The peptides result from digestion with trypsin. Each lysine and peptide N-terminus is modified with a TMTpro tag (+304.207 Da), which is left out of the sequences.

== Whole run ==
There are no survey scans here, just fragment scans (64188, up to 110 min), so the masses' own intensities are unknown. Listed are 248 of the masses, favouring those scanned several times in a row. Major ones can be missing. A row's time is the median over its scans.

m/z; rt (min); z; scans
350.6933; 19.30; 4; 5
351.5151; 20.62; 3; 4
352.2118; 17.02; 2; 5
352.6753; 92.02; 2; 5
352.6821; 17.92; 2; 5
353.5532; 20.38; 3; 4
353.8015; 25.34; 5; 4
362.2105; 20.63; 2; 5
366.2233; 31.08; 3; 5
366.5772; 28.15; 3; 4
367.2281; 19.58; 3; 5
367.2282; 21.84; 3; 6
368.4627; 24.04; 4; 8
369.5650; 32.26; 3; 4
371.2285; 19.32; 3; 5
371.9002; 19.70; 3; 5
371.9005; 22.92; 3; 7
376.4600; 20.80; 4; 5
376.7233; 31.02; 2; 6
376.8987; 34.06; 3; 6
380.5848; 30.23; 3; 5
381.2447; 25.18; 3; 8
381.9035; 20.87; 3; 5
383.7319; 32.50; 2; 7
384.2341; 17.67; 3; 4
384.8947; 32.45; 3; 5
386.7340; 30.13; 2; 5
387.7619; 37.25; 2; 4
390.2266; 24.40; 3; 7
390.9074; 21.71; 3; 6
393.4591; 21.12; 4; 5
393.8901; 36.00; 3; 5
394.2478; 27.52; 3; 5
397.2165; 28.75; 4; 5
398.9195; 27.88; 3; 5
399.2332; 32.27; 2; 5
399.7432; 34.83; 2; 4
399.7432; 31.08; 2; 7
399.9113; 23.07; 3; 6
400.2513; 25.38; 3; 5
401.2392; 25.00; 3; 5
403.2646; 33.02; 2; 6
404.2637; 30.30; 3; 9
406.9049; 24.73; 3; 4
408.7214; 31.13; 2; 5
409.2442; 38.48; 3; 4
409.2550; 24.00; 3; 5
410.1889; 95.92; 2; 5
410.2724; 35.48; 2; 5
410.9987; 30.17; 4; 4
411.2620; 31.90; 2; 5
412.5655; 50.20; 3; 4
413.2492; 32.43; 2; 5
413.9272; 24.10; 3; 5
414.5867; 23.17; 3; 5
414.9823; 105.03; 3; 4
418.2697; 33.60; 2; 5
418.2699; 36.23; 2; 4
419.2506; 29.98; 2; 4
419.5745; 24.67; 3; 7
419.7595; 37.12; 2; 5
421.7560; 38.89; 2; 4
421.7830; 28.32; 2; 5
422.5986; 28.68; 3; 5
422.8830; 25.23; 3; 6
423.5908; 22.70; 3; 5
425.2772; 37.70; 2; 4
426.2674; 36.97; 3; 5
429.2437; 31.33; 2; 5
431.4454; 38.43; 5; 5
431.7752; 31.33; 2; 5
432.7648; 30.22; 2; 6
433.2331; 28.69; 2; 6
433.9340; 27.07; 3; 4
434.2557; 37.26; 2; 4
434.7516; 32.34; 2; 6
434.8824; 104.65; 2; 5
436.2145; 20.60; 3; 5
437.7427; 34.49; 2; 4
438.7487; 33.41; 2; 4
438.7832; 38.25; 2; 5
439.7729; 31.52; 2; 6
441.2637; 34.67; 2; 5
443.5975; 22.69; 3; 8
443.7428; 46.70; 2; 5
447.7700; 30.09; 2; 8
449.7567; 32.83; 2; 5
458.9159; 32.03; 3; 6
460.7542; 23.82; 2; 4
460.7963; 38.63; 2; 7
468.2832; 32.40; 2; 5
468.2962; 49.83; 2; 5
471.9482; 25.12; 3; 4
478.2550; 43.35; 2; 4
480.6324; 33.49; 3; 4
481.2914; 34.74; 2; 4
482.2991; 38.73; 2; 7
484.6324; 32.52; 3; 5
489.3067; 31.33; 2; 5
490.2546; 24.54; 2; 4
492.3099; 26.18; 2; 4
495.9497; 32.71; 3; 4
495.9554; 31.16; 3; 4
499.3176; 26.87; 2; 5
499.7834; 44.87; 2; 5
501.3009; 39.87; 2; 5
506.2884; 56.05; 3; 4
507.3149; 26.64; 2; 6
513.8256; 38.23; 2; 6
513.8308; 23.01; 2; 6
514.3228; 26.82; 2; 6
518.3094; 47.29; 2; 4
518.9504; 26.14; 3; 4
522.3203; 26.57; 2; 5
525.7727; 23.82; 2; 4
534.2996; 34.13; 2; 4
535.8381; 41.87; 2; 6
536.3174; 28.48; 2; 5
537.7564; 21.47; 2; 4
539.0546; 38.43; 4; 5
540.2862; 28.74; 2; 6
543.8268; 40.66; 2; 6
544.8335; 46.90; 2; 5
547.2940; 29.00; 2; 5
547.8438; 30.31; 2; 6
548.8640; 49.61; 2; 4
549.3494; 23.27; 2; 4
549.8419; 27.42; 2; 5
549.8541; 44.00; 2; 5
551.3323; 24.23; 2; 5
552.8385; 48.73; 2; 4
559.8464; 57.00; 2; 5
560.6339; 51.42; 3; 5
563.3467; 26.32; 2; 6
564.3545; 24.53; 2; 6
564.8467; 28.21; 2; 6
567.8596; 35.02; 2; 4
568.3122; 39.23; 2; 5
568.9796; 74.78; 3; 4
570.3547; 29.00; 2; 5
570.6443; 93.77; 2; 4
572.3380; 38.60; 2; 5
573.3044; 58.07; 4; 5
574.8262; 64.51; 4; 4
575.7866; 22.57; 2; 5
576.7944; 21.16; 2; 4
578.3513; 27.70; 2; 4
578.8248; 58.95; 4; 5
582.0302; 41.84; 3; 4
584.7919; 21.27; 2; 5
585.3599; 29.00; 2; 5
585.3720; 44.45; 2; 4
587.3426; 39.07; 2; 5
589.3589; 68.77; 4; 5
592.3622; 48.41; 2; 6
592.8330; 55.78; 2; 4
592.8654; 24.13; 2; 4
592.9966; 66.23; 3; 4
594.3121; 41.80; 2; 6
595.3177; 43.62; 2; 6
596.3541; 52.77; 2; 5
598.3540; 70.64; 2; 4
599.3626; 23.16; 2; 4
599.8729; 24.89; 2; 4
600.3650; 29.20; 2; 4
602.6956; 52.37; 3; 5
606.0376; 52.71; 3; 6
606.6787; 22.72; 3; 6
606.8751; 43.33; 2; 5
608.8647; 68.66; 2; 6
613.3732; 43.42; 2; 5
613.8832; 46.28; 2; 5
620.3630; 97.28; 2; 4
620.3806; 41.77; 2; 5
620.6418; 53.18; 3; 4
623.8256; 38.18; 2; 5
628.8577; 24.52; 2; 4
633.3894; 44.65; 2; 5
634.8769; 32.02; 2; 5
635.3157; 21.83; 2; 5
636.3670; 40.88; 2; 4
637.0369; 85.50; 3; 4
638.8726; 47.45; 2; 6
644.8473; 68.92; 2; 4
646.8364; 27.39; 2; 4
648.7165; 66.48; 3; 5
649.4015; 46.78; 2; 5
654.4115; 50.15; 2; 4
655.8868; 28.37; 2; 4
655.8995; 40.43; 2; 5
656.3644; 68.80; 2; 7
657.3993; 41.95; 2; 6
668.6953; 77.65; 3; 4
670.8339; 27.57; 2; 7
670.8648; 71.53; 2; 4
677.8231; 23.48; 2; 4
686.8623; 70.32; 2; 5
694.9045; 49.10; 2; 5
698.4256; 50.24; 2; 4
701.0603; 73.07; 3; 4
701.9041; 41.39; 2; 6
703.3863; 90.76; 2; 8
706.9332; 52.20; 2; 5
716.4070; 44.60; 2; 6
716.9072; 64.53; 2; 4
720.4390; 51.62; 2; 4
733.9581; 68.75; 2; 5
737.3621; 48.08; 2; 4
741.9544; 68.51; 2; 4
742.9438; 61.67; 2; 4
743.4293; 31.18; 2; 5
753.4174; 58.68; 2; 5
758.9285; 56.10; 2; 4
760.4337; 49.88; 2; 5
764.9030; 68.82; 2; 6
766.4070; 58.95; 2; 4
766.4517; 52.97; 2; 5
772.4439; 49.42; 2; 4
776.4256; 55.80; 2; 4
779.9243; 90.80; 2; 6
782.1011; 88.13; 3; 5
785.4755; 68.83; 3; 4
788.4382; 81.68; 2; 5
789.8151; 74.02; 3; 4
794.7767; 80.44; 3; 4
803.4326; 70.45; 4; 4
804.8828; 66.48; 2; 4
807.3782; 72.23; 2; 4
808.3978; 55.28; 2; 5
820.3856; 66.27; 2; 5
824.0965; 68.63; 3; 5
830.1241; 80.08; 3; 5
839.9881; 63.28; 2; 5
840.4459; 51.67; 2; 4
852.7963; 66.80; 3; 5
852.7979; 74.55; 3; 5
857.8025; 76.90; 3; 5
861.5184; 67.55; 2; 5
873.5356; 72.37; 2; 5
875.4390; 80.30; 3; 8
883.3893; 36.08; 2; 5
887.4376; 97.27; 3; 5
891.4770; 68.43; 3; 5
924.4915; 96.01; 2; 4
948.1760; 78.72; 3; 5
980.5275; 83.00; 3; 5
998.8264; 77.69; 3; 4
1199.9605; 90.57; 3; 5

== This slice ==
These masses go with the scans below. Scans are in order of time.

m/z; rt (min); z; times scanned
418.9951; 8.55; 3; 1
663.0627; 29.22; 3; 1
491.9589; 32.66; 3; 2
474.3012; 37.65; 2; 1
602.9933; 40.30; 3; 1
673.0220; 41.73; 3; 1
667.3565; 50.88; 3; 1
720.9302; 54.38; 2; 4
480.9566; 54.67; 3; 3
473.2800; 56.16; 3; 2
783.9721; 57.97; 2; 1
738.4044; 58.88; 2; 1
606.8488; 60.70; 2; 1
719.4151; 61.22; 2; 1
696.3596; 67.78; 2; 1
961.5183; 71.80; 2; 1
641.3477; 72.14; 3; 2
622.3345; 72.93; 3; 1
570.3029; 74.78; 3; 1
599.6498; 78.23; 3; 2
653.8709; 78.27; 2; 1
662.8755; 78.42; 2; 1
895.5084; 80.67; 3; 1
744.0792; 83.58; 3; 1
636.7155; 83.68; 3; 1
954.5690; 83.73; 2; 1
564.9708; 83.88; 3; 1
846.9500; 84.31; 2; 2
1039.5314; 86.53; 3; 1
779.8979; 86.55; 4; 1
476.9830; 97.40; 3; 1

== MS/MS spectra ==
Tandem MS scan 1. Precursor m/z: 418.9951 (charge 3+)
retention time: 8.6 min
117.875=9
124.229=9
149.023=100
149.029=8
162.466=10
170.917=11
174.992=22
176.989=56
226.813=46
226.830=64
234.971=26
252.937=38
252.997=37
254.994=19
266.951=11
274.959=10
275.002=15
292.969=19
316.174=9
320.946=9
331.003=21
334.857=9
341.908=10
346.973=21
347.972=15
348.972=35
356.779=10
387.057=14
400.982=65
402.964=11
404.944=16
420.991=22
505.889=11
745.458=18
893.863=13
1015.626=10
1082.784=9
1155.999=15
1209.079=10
Sequence: unknown

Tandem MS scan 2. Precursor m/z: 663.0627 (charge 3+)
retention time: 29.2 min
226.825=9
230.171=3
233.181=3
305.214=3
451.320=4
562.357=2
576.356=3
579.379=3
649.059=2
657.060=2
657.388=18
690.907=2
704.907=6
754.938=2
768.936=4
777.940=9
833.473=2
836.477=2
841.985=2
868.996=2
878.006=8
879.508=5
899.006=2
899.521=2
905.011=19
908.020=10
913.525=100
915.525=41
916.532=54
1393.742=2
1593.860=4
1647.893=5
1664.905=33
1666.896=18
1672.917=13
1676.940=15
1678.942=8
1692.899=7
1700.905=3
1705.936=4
Sequence: KREEQEQK [90%]
Peak assignments:
whole tag 305.214
y_1 451.320
y_2-NH3 562.357
b_4^2 576.356
y_2 579.379
parent-H2O^3 657.060
parent-NH3^3 657.388
b_6^2 704.907
b_7^2 768.936
y_4 836.477

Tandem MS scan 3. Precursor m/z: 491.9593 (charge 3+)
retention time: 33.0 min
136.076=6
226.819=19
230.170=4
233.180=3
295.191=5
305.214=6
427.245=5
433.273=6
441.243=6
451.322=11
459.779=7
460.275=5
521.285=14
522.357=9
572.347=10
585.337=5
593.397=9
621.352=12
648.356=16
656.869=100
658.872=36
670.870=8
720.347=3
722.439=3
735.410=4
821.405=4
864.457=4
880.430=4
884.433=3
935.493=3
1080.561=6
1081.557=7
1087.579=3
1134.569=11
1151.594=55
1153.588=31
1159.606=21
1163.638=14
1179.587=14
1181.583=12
Sequence: QRYEAAK [99%]
Peak assignments:
Y immonium 136.076
b_2^2 295.191
whole tag 305.214
b_1 433.273
b_4^2 441.243
y_1 451.322
y_2 522.357
b_2-NH3 572.347
y_3 593.397
y_4 722.439
b_3-NH3 735.410
b_4-NH3 864.457
b_5-NH3 935.493

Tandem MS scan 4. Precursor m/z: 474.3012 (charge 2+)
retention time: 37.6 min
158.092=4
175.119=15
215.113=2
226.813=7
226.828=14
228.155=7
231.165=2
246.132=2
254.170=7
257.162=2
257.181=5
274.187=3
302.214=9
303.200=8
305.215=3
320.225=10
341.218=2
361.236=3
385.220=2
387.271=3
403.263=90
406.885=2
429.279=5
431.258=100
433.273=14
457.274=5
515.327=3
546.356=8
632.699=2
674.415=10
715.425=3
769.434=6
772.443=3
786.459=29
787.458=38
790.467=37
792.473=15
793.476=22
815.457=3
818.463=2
Sequence: AGAGLVR [20%] / AGAGIVR [20%]
Leucine and isoleucine cannot be told apart here.
Peak assignments, taking the likeliest candidate:
y_1-NH3 158.092
y_1 175.119
y_2-NH3 257.162
y_2 274.187
whole tag 305.215
y_3 387.271
b_2 433.273
y_5 515.327
b_5 674.415

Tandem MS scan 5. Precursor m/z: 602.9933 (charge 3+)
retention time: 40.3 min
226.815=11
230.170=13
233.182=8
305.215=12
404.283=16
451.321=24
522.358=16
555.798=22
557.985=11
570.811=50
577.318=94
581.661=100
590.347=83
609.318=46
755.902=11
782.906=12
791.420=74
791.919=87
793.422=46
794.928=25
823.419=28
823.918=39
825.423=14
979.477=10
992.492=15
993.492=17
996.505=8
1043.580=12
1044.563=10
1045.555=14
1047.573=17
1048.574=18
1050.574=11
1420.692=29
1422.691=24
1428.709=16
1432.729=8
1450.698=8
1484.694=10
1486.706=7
Sequence: VADYRDNM[Oxidation]AK [90%]
Peak assignments:
whole tag 305.215
b_1 404.283
y_1 451.321
y_2 522.358
y_7-CH4SO^2 577.318
parent-CH4SO^3 581.661
b_3 590.347
y_7^2 609.318

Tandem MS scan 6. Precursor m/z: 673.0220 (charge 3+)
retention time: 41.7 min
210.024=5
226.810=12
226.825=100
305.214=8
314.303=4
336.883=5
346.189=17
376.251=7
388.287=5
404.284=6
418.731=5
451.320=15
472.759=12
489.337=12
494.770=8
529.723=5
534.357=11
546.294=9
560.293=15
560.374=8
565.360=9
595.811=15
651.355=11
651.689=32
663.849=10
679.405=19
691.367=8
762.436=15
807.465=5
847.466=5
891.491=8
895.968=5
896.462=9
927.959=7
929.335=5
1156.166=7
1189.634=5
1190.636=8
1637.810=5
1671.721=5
Sequence: RDDVTPMAM[Oxidation]GGNK picked at isotope +1 [99%]
Peak assignments:
whole tag 305.214
b_3^2 346.189
y_1 451.320
b_6^2 494.770
b_7^2 560.293
y_2 565.360
b_8^2 595.811
parent-CH4SO^3 651.355
parent-CH4SO^3 iso1 651.689
y_4 679.405
b_3 691.367
b_5 891.491
b_8 1190.636

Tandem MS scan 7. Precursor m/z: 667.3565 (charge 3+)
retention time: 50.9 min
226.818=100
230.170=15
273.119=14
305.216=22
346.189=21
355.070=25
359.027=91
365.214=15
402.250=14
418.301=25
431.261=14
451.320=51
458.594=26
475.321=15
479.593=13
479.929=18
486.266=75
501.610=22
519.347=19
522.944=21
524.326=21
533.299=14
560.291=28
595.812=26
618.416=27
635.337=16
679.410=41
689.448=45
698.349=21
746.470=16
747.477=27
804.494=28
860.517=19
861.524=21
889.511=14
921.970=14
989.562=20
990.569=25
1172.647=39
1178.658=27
Sequence: RDDVTPMAMGGNK [90%]
Peak assignments:
whole tag 305.216
b_3^2 346.189
y_1 451.320
b_7^2 560.291
b_8^2 595.812
y_4 679.410

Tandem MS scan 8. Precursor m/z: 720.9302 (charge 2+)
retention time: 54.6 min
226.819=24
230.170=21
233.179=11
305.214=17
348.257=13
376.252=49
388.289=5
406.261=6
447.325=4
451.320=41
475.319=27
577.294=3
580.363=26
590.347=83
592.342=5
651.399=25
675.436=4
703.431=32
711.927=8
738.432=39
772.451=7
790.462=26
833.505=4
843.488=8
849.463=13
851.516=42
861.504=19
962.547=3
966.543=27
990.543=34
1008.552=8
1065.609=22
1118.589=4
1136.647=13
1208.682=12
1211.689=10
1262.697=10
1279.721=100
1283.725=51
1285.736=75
Sequence: AVDLSAEK [99%]
Peak assignments:
whole tag 305.214
a_1 348.257
b_1 376.252
a_2 447.325
y_1 451.320
b_2 475.319
y_2 580.363
b_3 590.347
y_3 651.399
a_4 675.436
b_4 703.431
parent-H2O^2 711.927
y_4 738.432
b_5-H2O 772.451
b_5 790.462
y_5-H2O 833.505
b_6-H2O 843.488
y_5 851.516
b_6 861.504
a_7 962.547
y_6 966.543
b_7 990.543
y_7 1065.609

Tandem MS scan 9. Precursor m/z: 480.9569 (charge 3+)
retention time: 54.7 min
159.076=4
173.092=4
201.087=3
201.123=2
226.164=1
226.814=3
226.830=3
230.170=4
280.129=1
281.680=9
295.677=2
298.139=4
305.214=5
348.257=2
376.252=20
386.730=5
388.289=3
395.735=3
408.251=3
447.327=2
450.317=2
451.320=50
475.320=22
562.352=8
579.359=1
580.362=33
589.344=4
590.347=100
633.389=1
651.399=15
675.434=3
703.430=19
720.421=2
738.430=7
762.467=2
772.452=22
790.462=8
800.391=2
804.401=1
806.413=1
The same neutral mass as scan 8, in a different charge state and at about the same time. Recurring here: scan 8's b_2, b_3, b_4, b_5, y_1, y_2, y_3 and y_4.
Sequence: AVDLSAEK [99%]
Peak assignments:
internal-SA 159.076
internal-AE-CO 173.092
internal-AE 201.087
internal-LS 201.123
y_1^2 226.164
y_2-H2O^2 281.680
whole tag 305.214
a_1 348.257
b_1 376.252
a_2 447.327
y_1 451.320
b_2 475.320
a_3 562.352
y_2 580.362
b_3 590.347
y_3-H2O 633.389
y_3 651.399
a_4 675.434
b_4 703.430
y_4-H2O 720.421
y_4 738.430
a_5 762.467
b_5-H2O 772.452
b_5 790.462

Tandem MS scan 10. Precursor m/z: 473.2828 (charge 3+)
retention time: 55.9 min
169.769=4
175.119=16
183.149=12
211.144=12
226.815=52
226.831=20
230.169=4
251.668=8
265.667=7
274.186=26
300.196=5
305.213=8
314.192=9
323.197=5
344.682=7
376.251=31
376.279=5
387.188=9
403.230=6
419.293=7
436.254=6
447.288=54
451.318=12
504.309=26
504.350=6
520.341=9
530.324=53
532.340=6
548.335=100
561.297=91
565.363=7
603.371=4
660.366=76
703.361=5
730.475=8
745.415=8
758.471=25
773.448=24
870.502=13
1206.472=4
Sequence: AATPLVSAEVR [99%]
Peak assignments:
y_1 175.119
internal-PL-CO 183.149
internal-PL 211.144
y_2 274.186
whole tag 305.213
b_1 376.251
internal-VSAE 387.188
y_3 403.230
a_2 419.293
b_2 447.288
a_3 520.341
b_3-H2O 530.324
b_3 548.335
y_5 561.297
y_6 660.366
a_5 730.475
b_5 758.471
y_7 773.448
y_8 870.502

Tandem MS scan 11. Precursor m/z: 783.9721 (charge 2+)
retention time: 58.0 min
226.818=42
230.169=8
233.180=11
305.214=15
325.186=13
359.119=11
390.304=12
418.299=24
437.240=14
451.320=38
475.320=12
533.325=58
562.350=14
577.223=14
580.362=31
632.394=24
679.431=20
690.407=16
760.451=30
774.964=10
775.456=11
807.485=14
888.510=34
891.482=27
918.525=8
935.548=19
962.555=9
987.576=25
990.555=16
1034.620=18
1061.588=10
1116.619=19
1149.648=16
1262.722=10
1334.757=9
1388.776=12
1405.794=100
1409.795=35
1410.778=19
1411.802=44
Sequence: IDVQQVEK [99%]
Peak assignments:
whole tag 305.214
a_1 390.304
b_1 418.299
y_1 451.320
b_2 533.325
y_2-H2O 562.350
y_2 580.362
b_3 632.394
y_3 679.431
b_4 760.451
parent-H2O^2 774.964
parent-NH3^2 775.456
y_4 807.485
b_5 888.510
y_5-NH3 918.525
y_5 935.548
b_6 987.576
y_6 1034.620
b_7 1116.619
y_7 1149.648

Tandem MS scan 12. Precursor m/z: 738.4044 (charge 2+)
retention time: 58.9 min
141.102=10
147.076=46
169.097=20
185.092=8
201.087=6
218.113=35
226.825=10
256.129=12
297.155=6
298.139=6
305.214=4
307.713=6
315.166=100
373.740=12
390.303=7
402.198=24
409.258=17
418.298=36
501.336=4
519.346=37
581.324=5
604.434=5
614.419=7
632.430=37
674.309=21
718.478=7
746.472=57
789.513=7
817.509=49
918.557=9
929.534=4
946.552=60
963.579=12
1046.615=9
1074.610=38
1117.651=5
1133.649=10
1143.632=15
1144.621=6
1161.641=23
Sequence: LTLNAEQSPAQ [99%]
Peak assignments:
internal-PA-CO 141.102
y_1 147.076
internal-PA 169.097
internal-SP 185.092
y_2-NH3 201.087
y_2 218.113
internal-SPA 256.129
y_3-H2O 297.155
y_3-NH3 298.139
whole tag 305.214
y_3 315.166
a_1 390.303
y_4 402.198
b_1 418.298
b_2-H2O 501.336
b_2 519.346
a_3 604.434
b_3-H2O 614.419
b_3 632.430
a_4 718.478
b_4 746.472
a_5 789.513
b_5 817.509
a_6 918.557
b_6 946.552
a_7 1046.615
b_7 1074.610
a_8 1133.649
b_8-H2O 1143.632
b_8-NH3 1144.621
b_8 1161.641

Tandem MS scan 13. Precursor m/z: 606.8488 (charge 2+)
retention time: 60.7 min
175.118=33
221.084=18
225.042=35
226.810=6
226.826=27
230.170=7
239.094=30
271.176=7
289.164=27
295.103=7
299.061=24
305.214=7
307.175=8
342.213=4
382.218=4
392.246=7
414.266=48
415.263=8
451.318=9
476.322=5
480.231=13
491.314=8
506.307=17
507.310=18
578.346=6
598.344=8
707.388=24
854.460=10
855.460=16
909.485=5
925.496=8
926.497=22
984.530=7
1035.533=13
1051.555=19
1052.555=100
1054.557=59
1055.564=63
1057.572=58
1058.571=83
Sequence: SVSEFALR [90%]
Peak assignments:
y_1 175.118
y_2-NH3 271.176
whole tag 305.214
y_3-NH3 342.213
b_1 392.246
b_2 491.314
y_4 506.307
b_3 578.346
b_4 707.388
b_5 854.460
b_6 925.496

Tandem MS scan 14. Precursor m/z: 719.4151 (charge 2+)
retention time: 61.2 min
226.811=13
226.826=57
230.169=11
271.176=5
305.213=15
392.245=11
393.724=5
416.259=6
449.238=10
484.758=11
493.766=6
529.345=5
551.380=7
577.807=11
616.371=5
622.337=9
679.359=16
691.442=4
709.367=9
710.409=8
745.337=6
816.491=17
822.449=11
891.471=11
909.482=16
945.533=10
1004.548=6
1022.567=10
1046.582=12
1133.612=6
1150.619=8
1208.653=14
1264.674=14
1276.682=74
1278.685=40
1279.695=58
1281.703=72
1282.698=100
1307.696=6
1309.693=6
Sequence: STESLSLQLR [99%]
Peak assignments:
y_2-NH3 271.176
whole tag 305.213
b_1 392.245
y_3 416.259
y_4 529.345
y_5 616.371
b_3 622.337
b_4 709.367
parent-H2O^2 710.409
y_7 816.491
b_5 822.449
b_6-H2O 891.471
b_6 909.482
y_8 945.533
b_7-H2O 1004.548
b_7 1022.567
y_9 1046.582
b_8 1150.619

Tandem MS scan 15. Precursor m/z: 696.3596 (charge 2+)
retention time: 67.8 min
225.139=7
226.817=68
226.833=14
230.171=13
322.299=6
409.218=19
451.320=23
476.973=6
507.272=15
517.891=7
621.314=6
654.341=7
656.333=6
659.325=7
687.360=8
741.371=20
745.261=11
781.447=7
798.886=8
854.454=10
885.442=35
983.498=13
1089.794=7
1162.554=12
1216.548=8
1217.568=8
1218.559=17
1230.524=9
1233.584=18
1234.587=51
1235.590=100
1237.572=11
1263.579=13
Sequence: SDFSLEFSR [95%]
Peak assignments:
y_3 409.218
b_2 507.272
b_3 654.341
b_4 741.371
b_5 854.454
y_7 885.442
b_6 983.498

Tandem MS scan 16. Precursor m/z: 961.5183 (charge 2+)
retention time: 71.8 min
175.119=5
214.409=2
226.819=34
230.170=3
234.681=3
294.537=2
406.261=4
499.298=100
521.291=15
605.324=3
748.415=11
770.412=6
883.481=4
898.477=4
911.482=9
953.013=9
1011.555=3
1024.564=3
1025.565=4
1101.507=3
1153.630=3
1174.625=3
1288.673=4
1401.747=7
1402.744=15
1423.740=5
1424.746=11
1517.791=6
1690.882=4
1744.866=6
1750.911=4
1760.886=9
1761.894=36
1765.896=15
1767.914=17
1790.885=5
Sequence: TDLNYLQGVDGPIGR [99%]
Peak assignments:
y_1 175.119
b_1 406.261
y_5 499.298
b_2 521.291
b_4 748.415
y_8 770.412
a_5 883.481
y_9 898.477
b_5 911.482
parent-NH3^2 953.013
y_10 1011.555
b_6 1024.564
y_11 1174.625
y_12 1288.673
y_13 1401.747
b_10 1423.740
b_13 1690.882

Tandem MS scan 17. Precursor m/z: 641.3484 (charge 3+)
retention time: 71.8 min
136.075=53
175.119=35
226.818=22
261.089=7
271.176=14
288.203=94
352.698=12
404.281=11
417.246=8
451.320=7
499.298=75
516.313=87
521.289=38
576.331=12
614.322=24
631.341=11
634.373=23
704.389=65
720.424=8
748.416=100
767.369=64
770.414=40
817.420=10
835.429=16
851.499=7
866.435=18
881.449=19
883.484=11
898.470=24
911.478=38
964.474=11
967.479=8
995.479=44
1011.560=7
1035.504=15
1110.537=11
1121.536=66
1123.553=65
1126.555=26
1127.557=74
Same neutral mass as scan 16, at another charge and at about the same time. Shared peaks include scan 16's b_2, b_4, b_5, y_1, y_5, y_8, y_9 and y_10.
Sequence: TDLNYLQGVDGPIGR [99%]
Peak assignments:
Y immonium 136.075
y_1 175.119
y_5 499.298
b_2 521.289
y_6 614.322
b_3 634.373
a_4 720.424
b_4 748.416
y_8 770.414
y_9-NH3 881.449
a_5 883.484
y_9 898.470
b_5 911.478
y_10 1011.560

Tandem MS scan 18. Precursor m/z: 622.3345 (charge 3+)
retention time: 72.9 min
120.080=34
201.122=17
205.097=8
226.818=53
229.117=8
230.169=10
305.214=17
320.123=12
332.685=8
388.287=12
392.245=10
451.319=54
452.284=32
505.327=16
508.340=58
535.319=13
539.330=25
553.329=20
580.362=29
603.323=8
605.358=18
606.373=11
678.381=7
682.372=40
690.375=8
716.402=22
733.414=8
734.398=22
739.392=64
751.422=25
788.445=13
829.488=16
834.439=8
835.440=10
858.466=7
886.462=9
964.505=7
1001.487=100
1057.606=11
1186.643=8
Sequence: FTEGFDIENGK [99%]
Peak assignments:
F immonium 120.080
internal-DI-CO 201.122
internal-GF 205.097
internal-DI 229.117
whole tag 305.214
internal-GFD 320.123
y_1 451.319
b_1 452.284
y_2 508.340
b_2-H2O 535.319
b_2 553.329
y_3-NH3 605.358
b_3 682.372
y_4-H2O 733.414
y_4-NH3 734.398
b_4 739.392
y_4 751.422
a_5 858.466
b_5 886.462
b_6 1001.487

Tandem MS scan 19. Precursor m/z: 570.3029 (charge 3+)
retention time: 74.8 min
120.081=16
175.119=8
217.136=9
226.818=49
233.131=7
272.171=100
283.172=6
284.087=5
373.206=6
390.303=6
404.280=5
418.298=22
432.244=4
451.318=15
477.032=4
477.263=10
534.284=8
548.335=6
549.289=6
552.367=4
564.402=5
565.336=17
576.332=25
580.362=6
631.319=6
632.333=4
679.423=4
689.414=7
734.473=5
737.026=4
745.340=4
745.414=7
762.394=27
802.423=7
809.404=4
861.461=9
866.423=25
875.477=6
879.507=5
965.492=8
Sequence: LM[Oxidation]EDGVLMIDPR [99%]
Peak assignments:
y_1 175.119
y_2 272.171
a_1 390.303
b_1 418.298
b_2 565.336
y_5 631.319
b_5-CH4SO 802.423
b_4 809.404
b_5 866.423
b_6 965.492

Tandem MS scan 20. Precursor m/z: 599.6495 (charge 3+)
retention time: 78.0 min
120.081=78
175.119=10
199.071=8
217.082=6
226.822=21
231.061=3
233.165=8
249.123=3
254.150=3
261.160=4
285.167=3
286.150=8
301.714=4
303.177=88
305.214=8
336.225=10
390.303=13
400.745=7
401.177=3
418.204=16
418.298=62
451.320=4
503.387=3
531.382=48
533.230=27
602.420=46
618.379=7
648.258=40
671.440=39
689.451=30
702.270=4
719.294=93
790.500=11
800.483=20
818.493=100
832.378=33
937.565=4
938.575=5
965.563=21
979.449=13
Sequence: IIASEFLADDDQR [99%]
Peak assignments:
F immonium 120.081
y_1 175.119
internal-SE-H2O 199.071
internal-SE 217.082
internal-DD 231.061
internal-FL-CO 233.165
internal-FL 261.160
y_2-H2O 285.167
y_2-NH3 286.150
y_2 303.177
whole tag 305.214
a_1 390.303
y_3-NH3 401.177
y_3 418.204
b_1 418.298
a_2 503.387
b_2 531.382
y_4 533.230
b_3 602.420
y_5 648.258
b_4-H2O 671.440
b_4 689.451
y_6-NH3 702.270
y_6 719.294
a_5 790.500
b_5-H2O 800.483
b_5 818.493
y_7 832.378
a_6 937.565
a_6 iso1 938.575
b_6 965.563
y_8 979.449

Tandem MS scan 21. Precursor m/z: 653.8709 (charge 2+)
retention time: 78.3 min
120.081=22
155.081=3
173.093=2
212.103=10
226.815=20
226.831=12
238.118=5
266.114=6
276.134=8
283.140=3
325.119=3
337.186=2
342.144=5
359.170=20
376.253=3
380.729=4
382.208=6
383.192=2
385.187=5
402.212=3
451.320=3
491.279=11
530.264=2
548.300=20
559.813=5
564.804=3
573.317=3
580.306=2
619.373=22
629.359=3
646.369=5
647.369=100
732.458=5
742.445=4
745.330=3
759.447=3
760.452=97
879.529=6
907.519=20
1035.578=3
Sequence: ADGVIFQT[Dehydrated]AV [90%]
Peak assignments:
F immonium 120.081
internal-T[Dehydrated]A 155.081
internal-QT[Dehydrated] 212.103
internal-FQ 276.134
internal-QT[Dehydrated]A 283.140
internal-FQT[Dehydrated] 359.170
b_1 376.253
y_4-H2O 382.208
y_4-NH3 383.192
b_2 491.279
y_5-NH3 530.264
b_3 548.300
a_4 619.373
b_4-H2O 629.359
b_4 647.369
a_5 732.458
b_5-H2O 742.445
y_7 759.447
b_5 760.452
a_6 879.529
b_6 907.519
b_7 1035.578

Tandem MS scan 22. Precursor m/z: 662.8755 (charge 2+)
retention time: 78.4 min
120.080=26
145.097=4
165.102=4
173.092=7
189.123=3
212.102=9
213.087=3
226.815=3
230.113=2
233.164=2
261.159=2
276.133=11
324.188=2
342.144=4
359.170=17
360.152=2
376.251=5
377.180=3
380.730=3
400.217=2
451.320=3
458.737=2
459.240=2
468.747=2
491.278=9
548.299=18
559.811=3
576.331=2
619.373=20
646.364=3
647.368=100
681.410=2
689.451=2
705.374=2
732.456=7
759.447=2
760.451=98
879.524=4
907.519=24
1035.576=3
Against scan 21, this peptide measures about 18.01 Da heavier. Shared peaks include that scan's b_1, b_2, b_3, b_4, b_5, b_6 and b_7.
Sequence: ADGVIFQTAV [99%]
Peak assignments:
F immonium 120.080
internal-TA-CO 145.097
internal-TA 173.092
y_2 189.123
internal-QT-H2O 212.102
internal-QT 230.113
internal-IF-CO 233.164
internal-IF 261.159
internal-FQ 276.133
internal-FQT-H2O 359.170
b_1 376.251
internal-FQT 377.180
y_4-H2O 400.217
b_2 491.278
b_3 548.299
a_4 619.373
b_4 647.368
a_5 732.456
b_5 760.451
a_6 879.524
b_6 907.519
b_7 1035.576

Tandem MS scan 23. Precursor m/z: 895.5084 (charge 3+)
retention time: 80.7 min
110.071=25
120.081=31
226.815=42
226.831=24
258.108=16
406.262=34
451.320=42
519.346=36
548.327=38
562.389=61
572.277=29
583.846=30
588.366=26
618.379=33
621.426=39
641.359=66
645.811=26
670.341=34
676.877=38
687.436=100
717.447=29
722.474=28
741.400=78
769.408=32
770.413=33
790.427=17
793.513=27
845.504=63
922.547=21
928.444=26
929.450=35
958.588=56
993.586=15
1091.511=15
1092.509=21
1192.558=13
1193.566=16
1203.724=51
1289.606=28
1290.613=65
Sequence: ELAVQIHADAEPLAEATGLK [99%]
Peak assignments:
H immonium 110.071
internal-ADA 258.108
a_1 406.262
y_1 451.320
a_2 519.346
b_7^2 548.327
b_8^2 583.846
b_3 618.379
y_3 621.426
b_9^2 641.359
b_10^2 676.877
b_4 717.447
y_4 722.474
b_11^2 741.400
y_5 793.513
b_5 845.504
y_6 922.547
b_6 958.588
y_7 993.586
y_9 1203.724

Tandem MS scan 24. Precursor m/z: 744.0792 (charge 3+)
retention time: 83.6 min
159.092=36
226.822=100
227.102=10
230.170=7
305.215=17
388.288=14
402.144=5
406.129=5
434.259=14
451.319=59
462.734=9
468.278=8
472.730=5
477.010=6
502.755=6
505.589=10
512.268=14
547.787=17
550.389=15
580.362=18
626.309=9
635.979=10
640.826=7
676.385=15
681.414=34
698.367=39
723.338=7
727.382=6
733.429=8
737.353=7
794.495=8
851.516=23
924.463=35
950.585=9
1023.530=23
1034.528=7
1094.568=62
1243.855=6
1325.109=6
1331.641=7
Sequence: YTEPEVAWVGLTEK [99%]
Peak assignments:
W immonium 159.092
internal-EP 227.102
whole tag 305.215
y_1 451.319
b_1 468.278
y_2 580.362
y_3 681.414
b_3 698.367
y_4 794.495
y_5 851.516
b_5 924.463
y_6 950.585
b_6 1023.530
b_7 1094.568

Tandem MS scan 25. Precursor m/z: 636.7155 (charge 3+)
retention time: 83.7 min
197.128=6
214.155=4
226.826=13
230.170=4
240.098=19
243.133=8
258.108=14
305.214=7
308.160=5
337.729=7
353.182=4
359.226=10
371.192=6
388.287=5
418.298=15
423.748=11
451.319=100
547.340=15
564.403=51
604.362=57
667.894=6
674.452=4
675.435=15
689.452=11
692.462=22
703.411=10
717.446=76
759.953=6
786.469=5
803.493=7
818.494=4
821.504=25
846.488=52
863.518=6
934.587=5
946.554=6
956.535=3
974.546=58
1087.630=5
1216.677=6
Sequence: LEGLEQIEQLK [99%]
Peak assignments:
internal-EQ-H2O 240.098
internal-LE 243.133
internal-EQ 258.108
whole tag 305.214
internal-LEQ-H2O 353.182
internal-LEQ 371.192
b_1 418.298
y_1 451.319
b_2 547.340
y_2 564.403
b_3 604.362
y_3-H2O 674.452
y_3-NH3 675.435
a_4 689.452
y_3 692.462
b_4 717.446
y_4-H2O 803.493
a_5 818.494
y_4 821.504
b_5 846.488
y_5 934.587
a_6 946.554
b_6-H2O 956.535
b_6 974.546
b_7 1087.630
b_8 1216.677

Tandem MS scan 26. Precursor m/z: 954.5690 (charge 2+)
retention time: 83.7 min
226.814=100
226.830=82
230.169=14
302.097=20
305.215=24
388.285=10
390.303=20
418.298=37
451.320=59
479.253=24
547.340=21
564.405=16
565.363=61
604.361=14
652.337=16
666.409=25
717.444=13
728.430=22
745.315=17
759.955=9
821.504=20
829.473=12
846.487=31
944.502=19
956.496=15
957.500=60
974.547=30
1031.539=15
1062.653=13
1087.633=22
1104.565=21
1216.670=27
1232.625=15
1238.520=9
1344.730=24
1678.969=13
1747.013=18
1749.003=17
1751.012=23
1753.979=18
Same neutral mass as scan 25, in a different charge state and at about the same time. Shared peaks include that scan's b_4, b_5, b_6, b_7, b_8, y_1, y_2 and y_4.
Sequence: LEGLEQIEQLK [99%]
Peak assignments:
whole tag 305.215
a_1 390.303
b_1 418.298
y_1 451.320
b_2 547.340
y_2 564.405
b_3 604.361
b_4 717.444
y_4 821.504
b_5 846.487
b_6 974.547
y_6 1062.653
b_7 1087.633
b_8 1216.670
b_9 1344.730

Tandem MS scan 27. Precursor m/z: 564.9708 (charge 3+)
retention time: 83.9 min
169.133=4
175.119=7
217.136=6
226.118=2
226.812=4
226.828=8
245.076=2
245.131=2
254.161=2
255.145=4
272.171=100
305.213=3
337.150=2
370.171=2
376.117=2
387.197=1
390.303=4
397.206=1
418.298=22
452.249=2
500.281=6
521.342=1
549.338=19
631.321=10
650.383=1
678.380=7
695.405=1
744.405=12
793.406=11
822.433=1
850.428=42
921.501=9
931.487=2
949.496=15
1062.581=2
Compared with scan 19, this peptide measures about 16.00 Da lighter. The peaks in common include that scan's b_1, y_1, y_2 and y_5. Shifted by that mass: scan 19's b_2 to 549.338, b_4 to 793.406, b_5 to 850.428, b_6 to 949.496.
Sequence: LMEDGVLMIDPR [99%]
Peak assignments:
y_1 175.119
internal-LM-CO 217.136
internal-ED 245.076
internal-LM 245.131
y_2-H2O 254.161
y_2-NH3 255.145
y_2 272.171
whole tag 305.213
y_3-NH3 370.171
internal-MED 376.117
y_3 387.197
a_1 390.303
b_1 418.298
y_4 500.281
a_2 521.342
b_2 549.338
y_5 631.321
a_3 650.383
b_3 678.380
y_6 744.405
b_4 793.406
a_5 822.433
b_5 850.428
a_6 921.501
b_6-H2O 931.487
b_6 949.496
b_7 1062.581

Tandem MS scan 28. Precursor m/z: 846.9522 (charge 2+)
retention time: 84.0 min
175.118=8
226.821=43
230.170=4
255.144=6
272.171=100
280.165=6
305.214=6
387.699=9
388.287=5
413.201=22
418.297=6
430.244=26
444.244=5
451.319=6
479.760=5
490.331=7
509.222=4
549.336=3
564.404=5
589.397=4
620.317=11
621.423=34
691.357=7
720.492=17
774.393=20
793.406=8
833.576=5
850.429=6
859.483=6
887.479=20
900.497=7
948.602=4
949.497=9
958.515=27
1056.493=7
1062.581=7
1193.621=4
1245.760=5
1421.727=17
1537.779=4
Same neutral mass as scan 27, in a different charge state and at about the same time. The peaks in common include that scan's b_1, b_2, b_4, b_5, b_6, b_7, y_1 and y_2.
Sequence: LMEDGVLMIDPR [99%]
Peak assignments:
y_1 175.118
y_2-NH3 255.144
y_2 272.171
whole tag 305.214
b_1 418.297
b_2 549.336
b_4 793.406
b_5 850.429
y_8 900.497
b_6 949.497
b_7 1062.581
b_8 1193.621
b_10 1421.727

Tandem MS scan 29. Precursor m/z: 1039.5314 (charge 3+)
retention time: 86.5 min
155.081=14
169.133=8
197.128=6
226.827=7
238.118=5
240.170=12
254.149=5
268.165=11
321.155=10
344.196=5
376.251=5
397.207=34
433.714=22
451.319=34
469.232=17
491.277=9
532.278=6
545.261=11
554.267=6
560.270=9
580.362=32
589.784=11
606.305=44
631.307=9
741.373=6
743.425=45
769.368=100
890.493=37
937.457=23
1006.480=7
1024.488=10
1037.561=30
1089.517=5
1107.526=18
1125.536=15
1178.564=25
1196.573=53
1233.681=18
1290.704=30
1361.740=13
Sequence: ADDYPASTAPGIEYAGPVFFYEK [99%]
Peak assignments:
internal-PG 155.081
internal-PV-CO 169.133
internal-PV 197.128
internal-GPV 254.149
internal-PGI 268.165
internal-PVF 344.196
b_1 376.251
internal-PGIE 397.207
y_1 451.319
b_2 491.277
internal-PGIEY 560.270
y_2 580.362
b_3 606.305
internal-PGIEYA 631.307
a_4 741.373
y_3 743.425
b_4 769.368
y_4 890.493
b_6 937.457
b_7-H2O 1006.480
b_7 1024.488
y_5 1037.561
b_8-H2O 1107.526
b_8 1125.536
b_9-H2O 1178.564
b_9 1196.573
y_7 1233.681
y_8 1290.704
y_9 1361.740

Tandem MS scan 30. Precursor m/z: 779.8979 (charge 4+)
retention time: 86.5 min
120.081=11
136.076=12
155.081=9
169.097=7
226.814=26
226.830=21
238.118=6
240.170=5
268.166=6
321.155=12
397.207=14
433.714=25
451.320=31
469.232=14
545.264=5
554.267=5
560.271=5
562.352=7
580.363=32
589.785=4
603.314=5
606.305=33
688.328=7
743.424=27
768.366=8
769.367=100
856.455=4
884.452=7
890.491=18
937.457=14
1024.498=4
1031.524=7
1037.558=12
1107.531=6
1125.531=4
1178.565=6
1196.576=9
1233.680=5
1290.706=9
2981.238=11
Same neutral mass as scan 29, at another charge and at about the same time. Shared peaks include that scan's b_9, y_1, y_2, y_3, y_4, y_5, y_7 and y_8.
Sequence: ADDYPASTAPGIEYAGPVFFYEK [99%]
Peak assignments:
F immonium 120.081
Y immonium 136.076
internal-PG 155.081
internal-PA 169.097
internal-PGI 268.166
internal-PGIE 397.207
y_1 451.320
internal-PGIEY 560.271
y_2-H2O 562.352
y_2 580.363
b_3 606.305
y_3 743.424
b_4 769.367
y_4 890.491
b_6 937.457
b_7 1024.498
y_5 1037.558
b_8-H2O 1107.531
b_8 1125.531
b_9-H2O 1178.565
b_9 1196.576
y_7 1233.680
y_8 1290.706

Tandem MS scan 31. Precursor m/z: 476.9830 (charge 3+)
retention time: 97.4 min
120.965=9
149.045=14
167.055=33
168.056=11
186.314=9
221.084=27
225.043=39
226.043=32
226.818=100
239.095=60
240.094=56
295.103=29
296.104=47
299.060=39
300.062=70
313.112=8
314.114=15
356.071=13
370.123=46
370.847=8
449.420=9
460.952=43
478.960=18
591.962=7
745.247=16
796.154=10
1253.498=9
Sequence: unassigned

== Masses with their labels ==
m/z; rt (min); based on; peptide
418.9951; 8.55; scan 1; unassigned
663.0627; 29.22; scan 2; KREEQEQK
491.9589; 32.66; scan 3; QRYEAAK
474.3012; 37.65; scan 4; AGAGLVR (only a guess)
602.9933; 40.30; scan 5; VADYRDNM[Oxidation]AK
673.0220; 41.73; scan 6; RDDVTPMAM[Oxidation]GGNK picked at isotope +1
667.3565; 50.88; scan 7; RDDVTPMAMGGNK
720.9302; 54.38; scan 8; AVDLSAEK
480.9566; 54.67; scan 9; AVDLSAEK
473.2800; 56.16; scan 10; AATPLVSAEVR
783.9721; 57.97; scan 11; IDVQQVEK
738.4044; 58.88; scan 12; LTLNAEQSPAQ
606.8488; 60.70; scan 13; SVSEFALR
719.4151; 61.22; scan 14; STESLSLQLR
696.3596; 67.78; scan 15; SDFSLEFSR
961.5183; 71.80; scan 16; TDLNYLQGVDGPIGR
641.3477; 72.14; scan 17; TDLNYLQGVDGPIGR
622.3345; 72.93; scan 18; FTEGFDIENGK
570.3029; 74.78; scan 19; LM[Oxidation]EDGVLMIDPR
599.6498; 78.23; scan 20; IIASEFLADDDQR
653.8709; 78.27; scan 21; ADGVIFQT[Dehydrated]AV
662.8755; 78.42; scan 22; ADGVIFQTAV
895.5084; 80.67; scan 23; ELAVQIHADAEPLAEATGLK
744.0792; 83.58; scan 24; YTEPEVAWVGLTEK
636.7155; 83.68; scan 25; LEGLEQIEQLK
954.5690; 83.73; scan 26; LEGLEQIEQLK
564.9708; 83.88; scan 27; LMEDGVLMIDPR
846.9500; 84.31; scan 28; LMEDGVLMIDPR
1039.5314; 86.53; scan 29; ADDYPASTAPGIEYAGPVFFYEK
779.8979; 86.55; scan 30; ADDYPASTAPGIEYAGPVFFYEK
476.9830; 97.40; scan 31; unassigned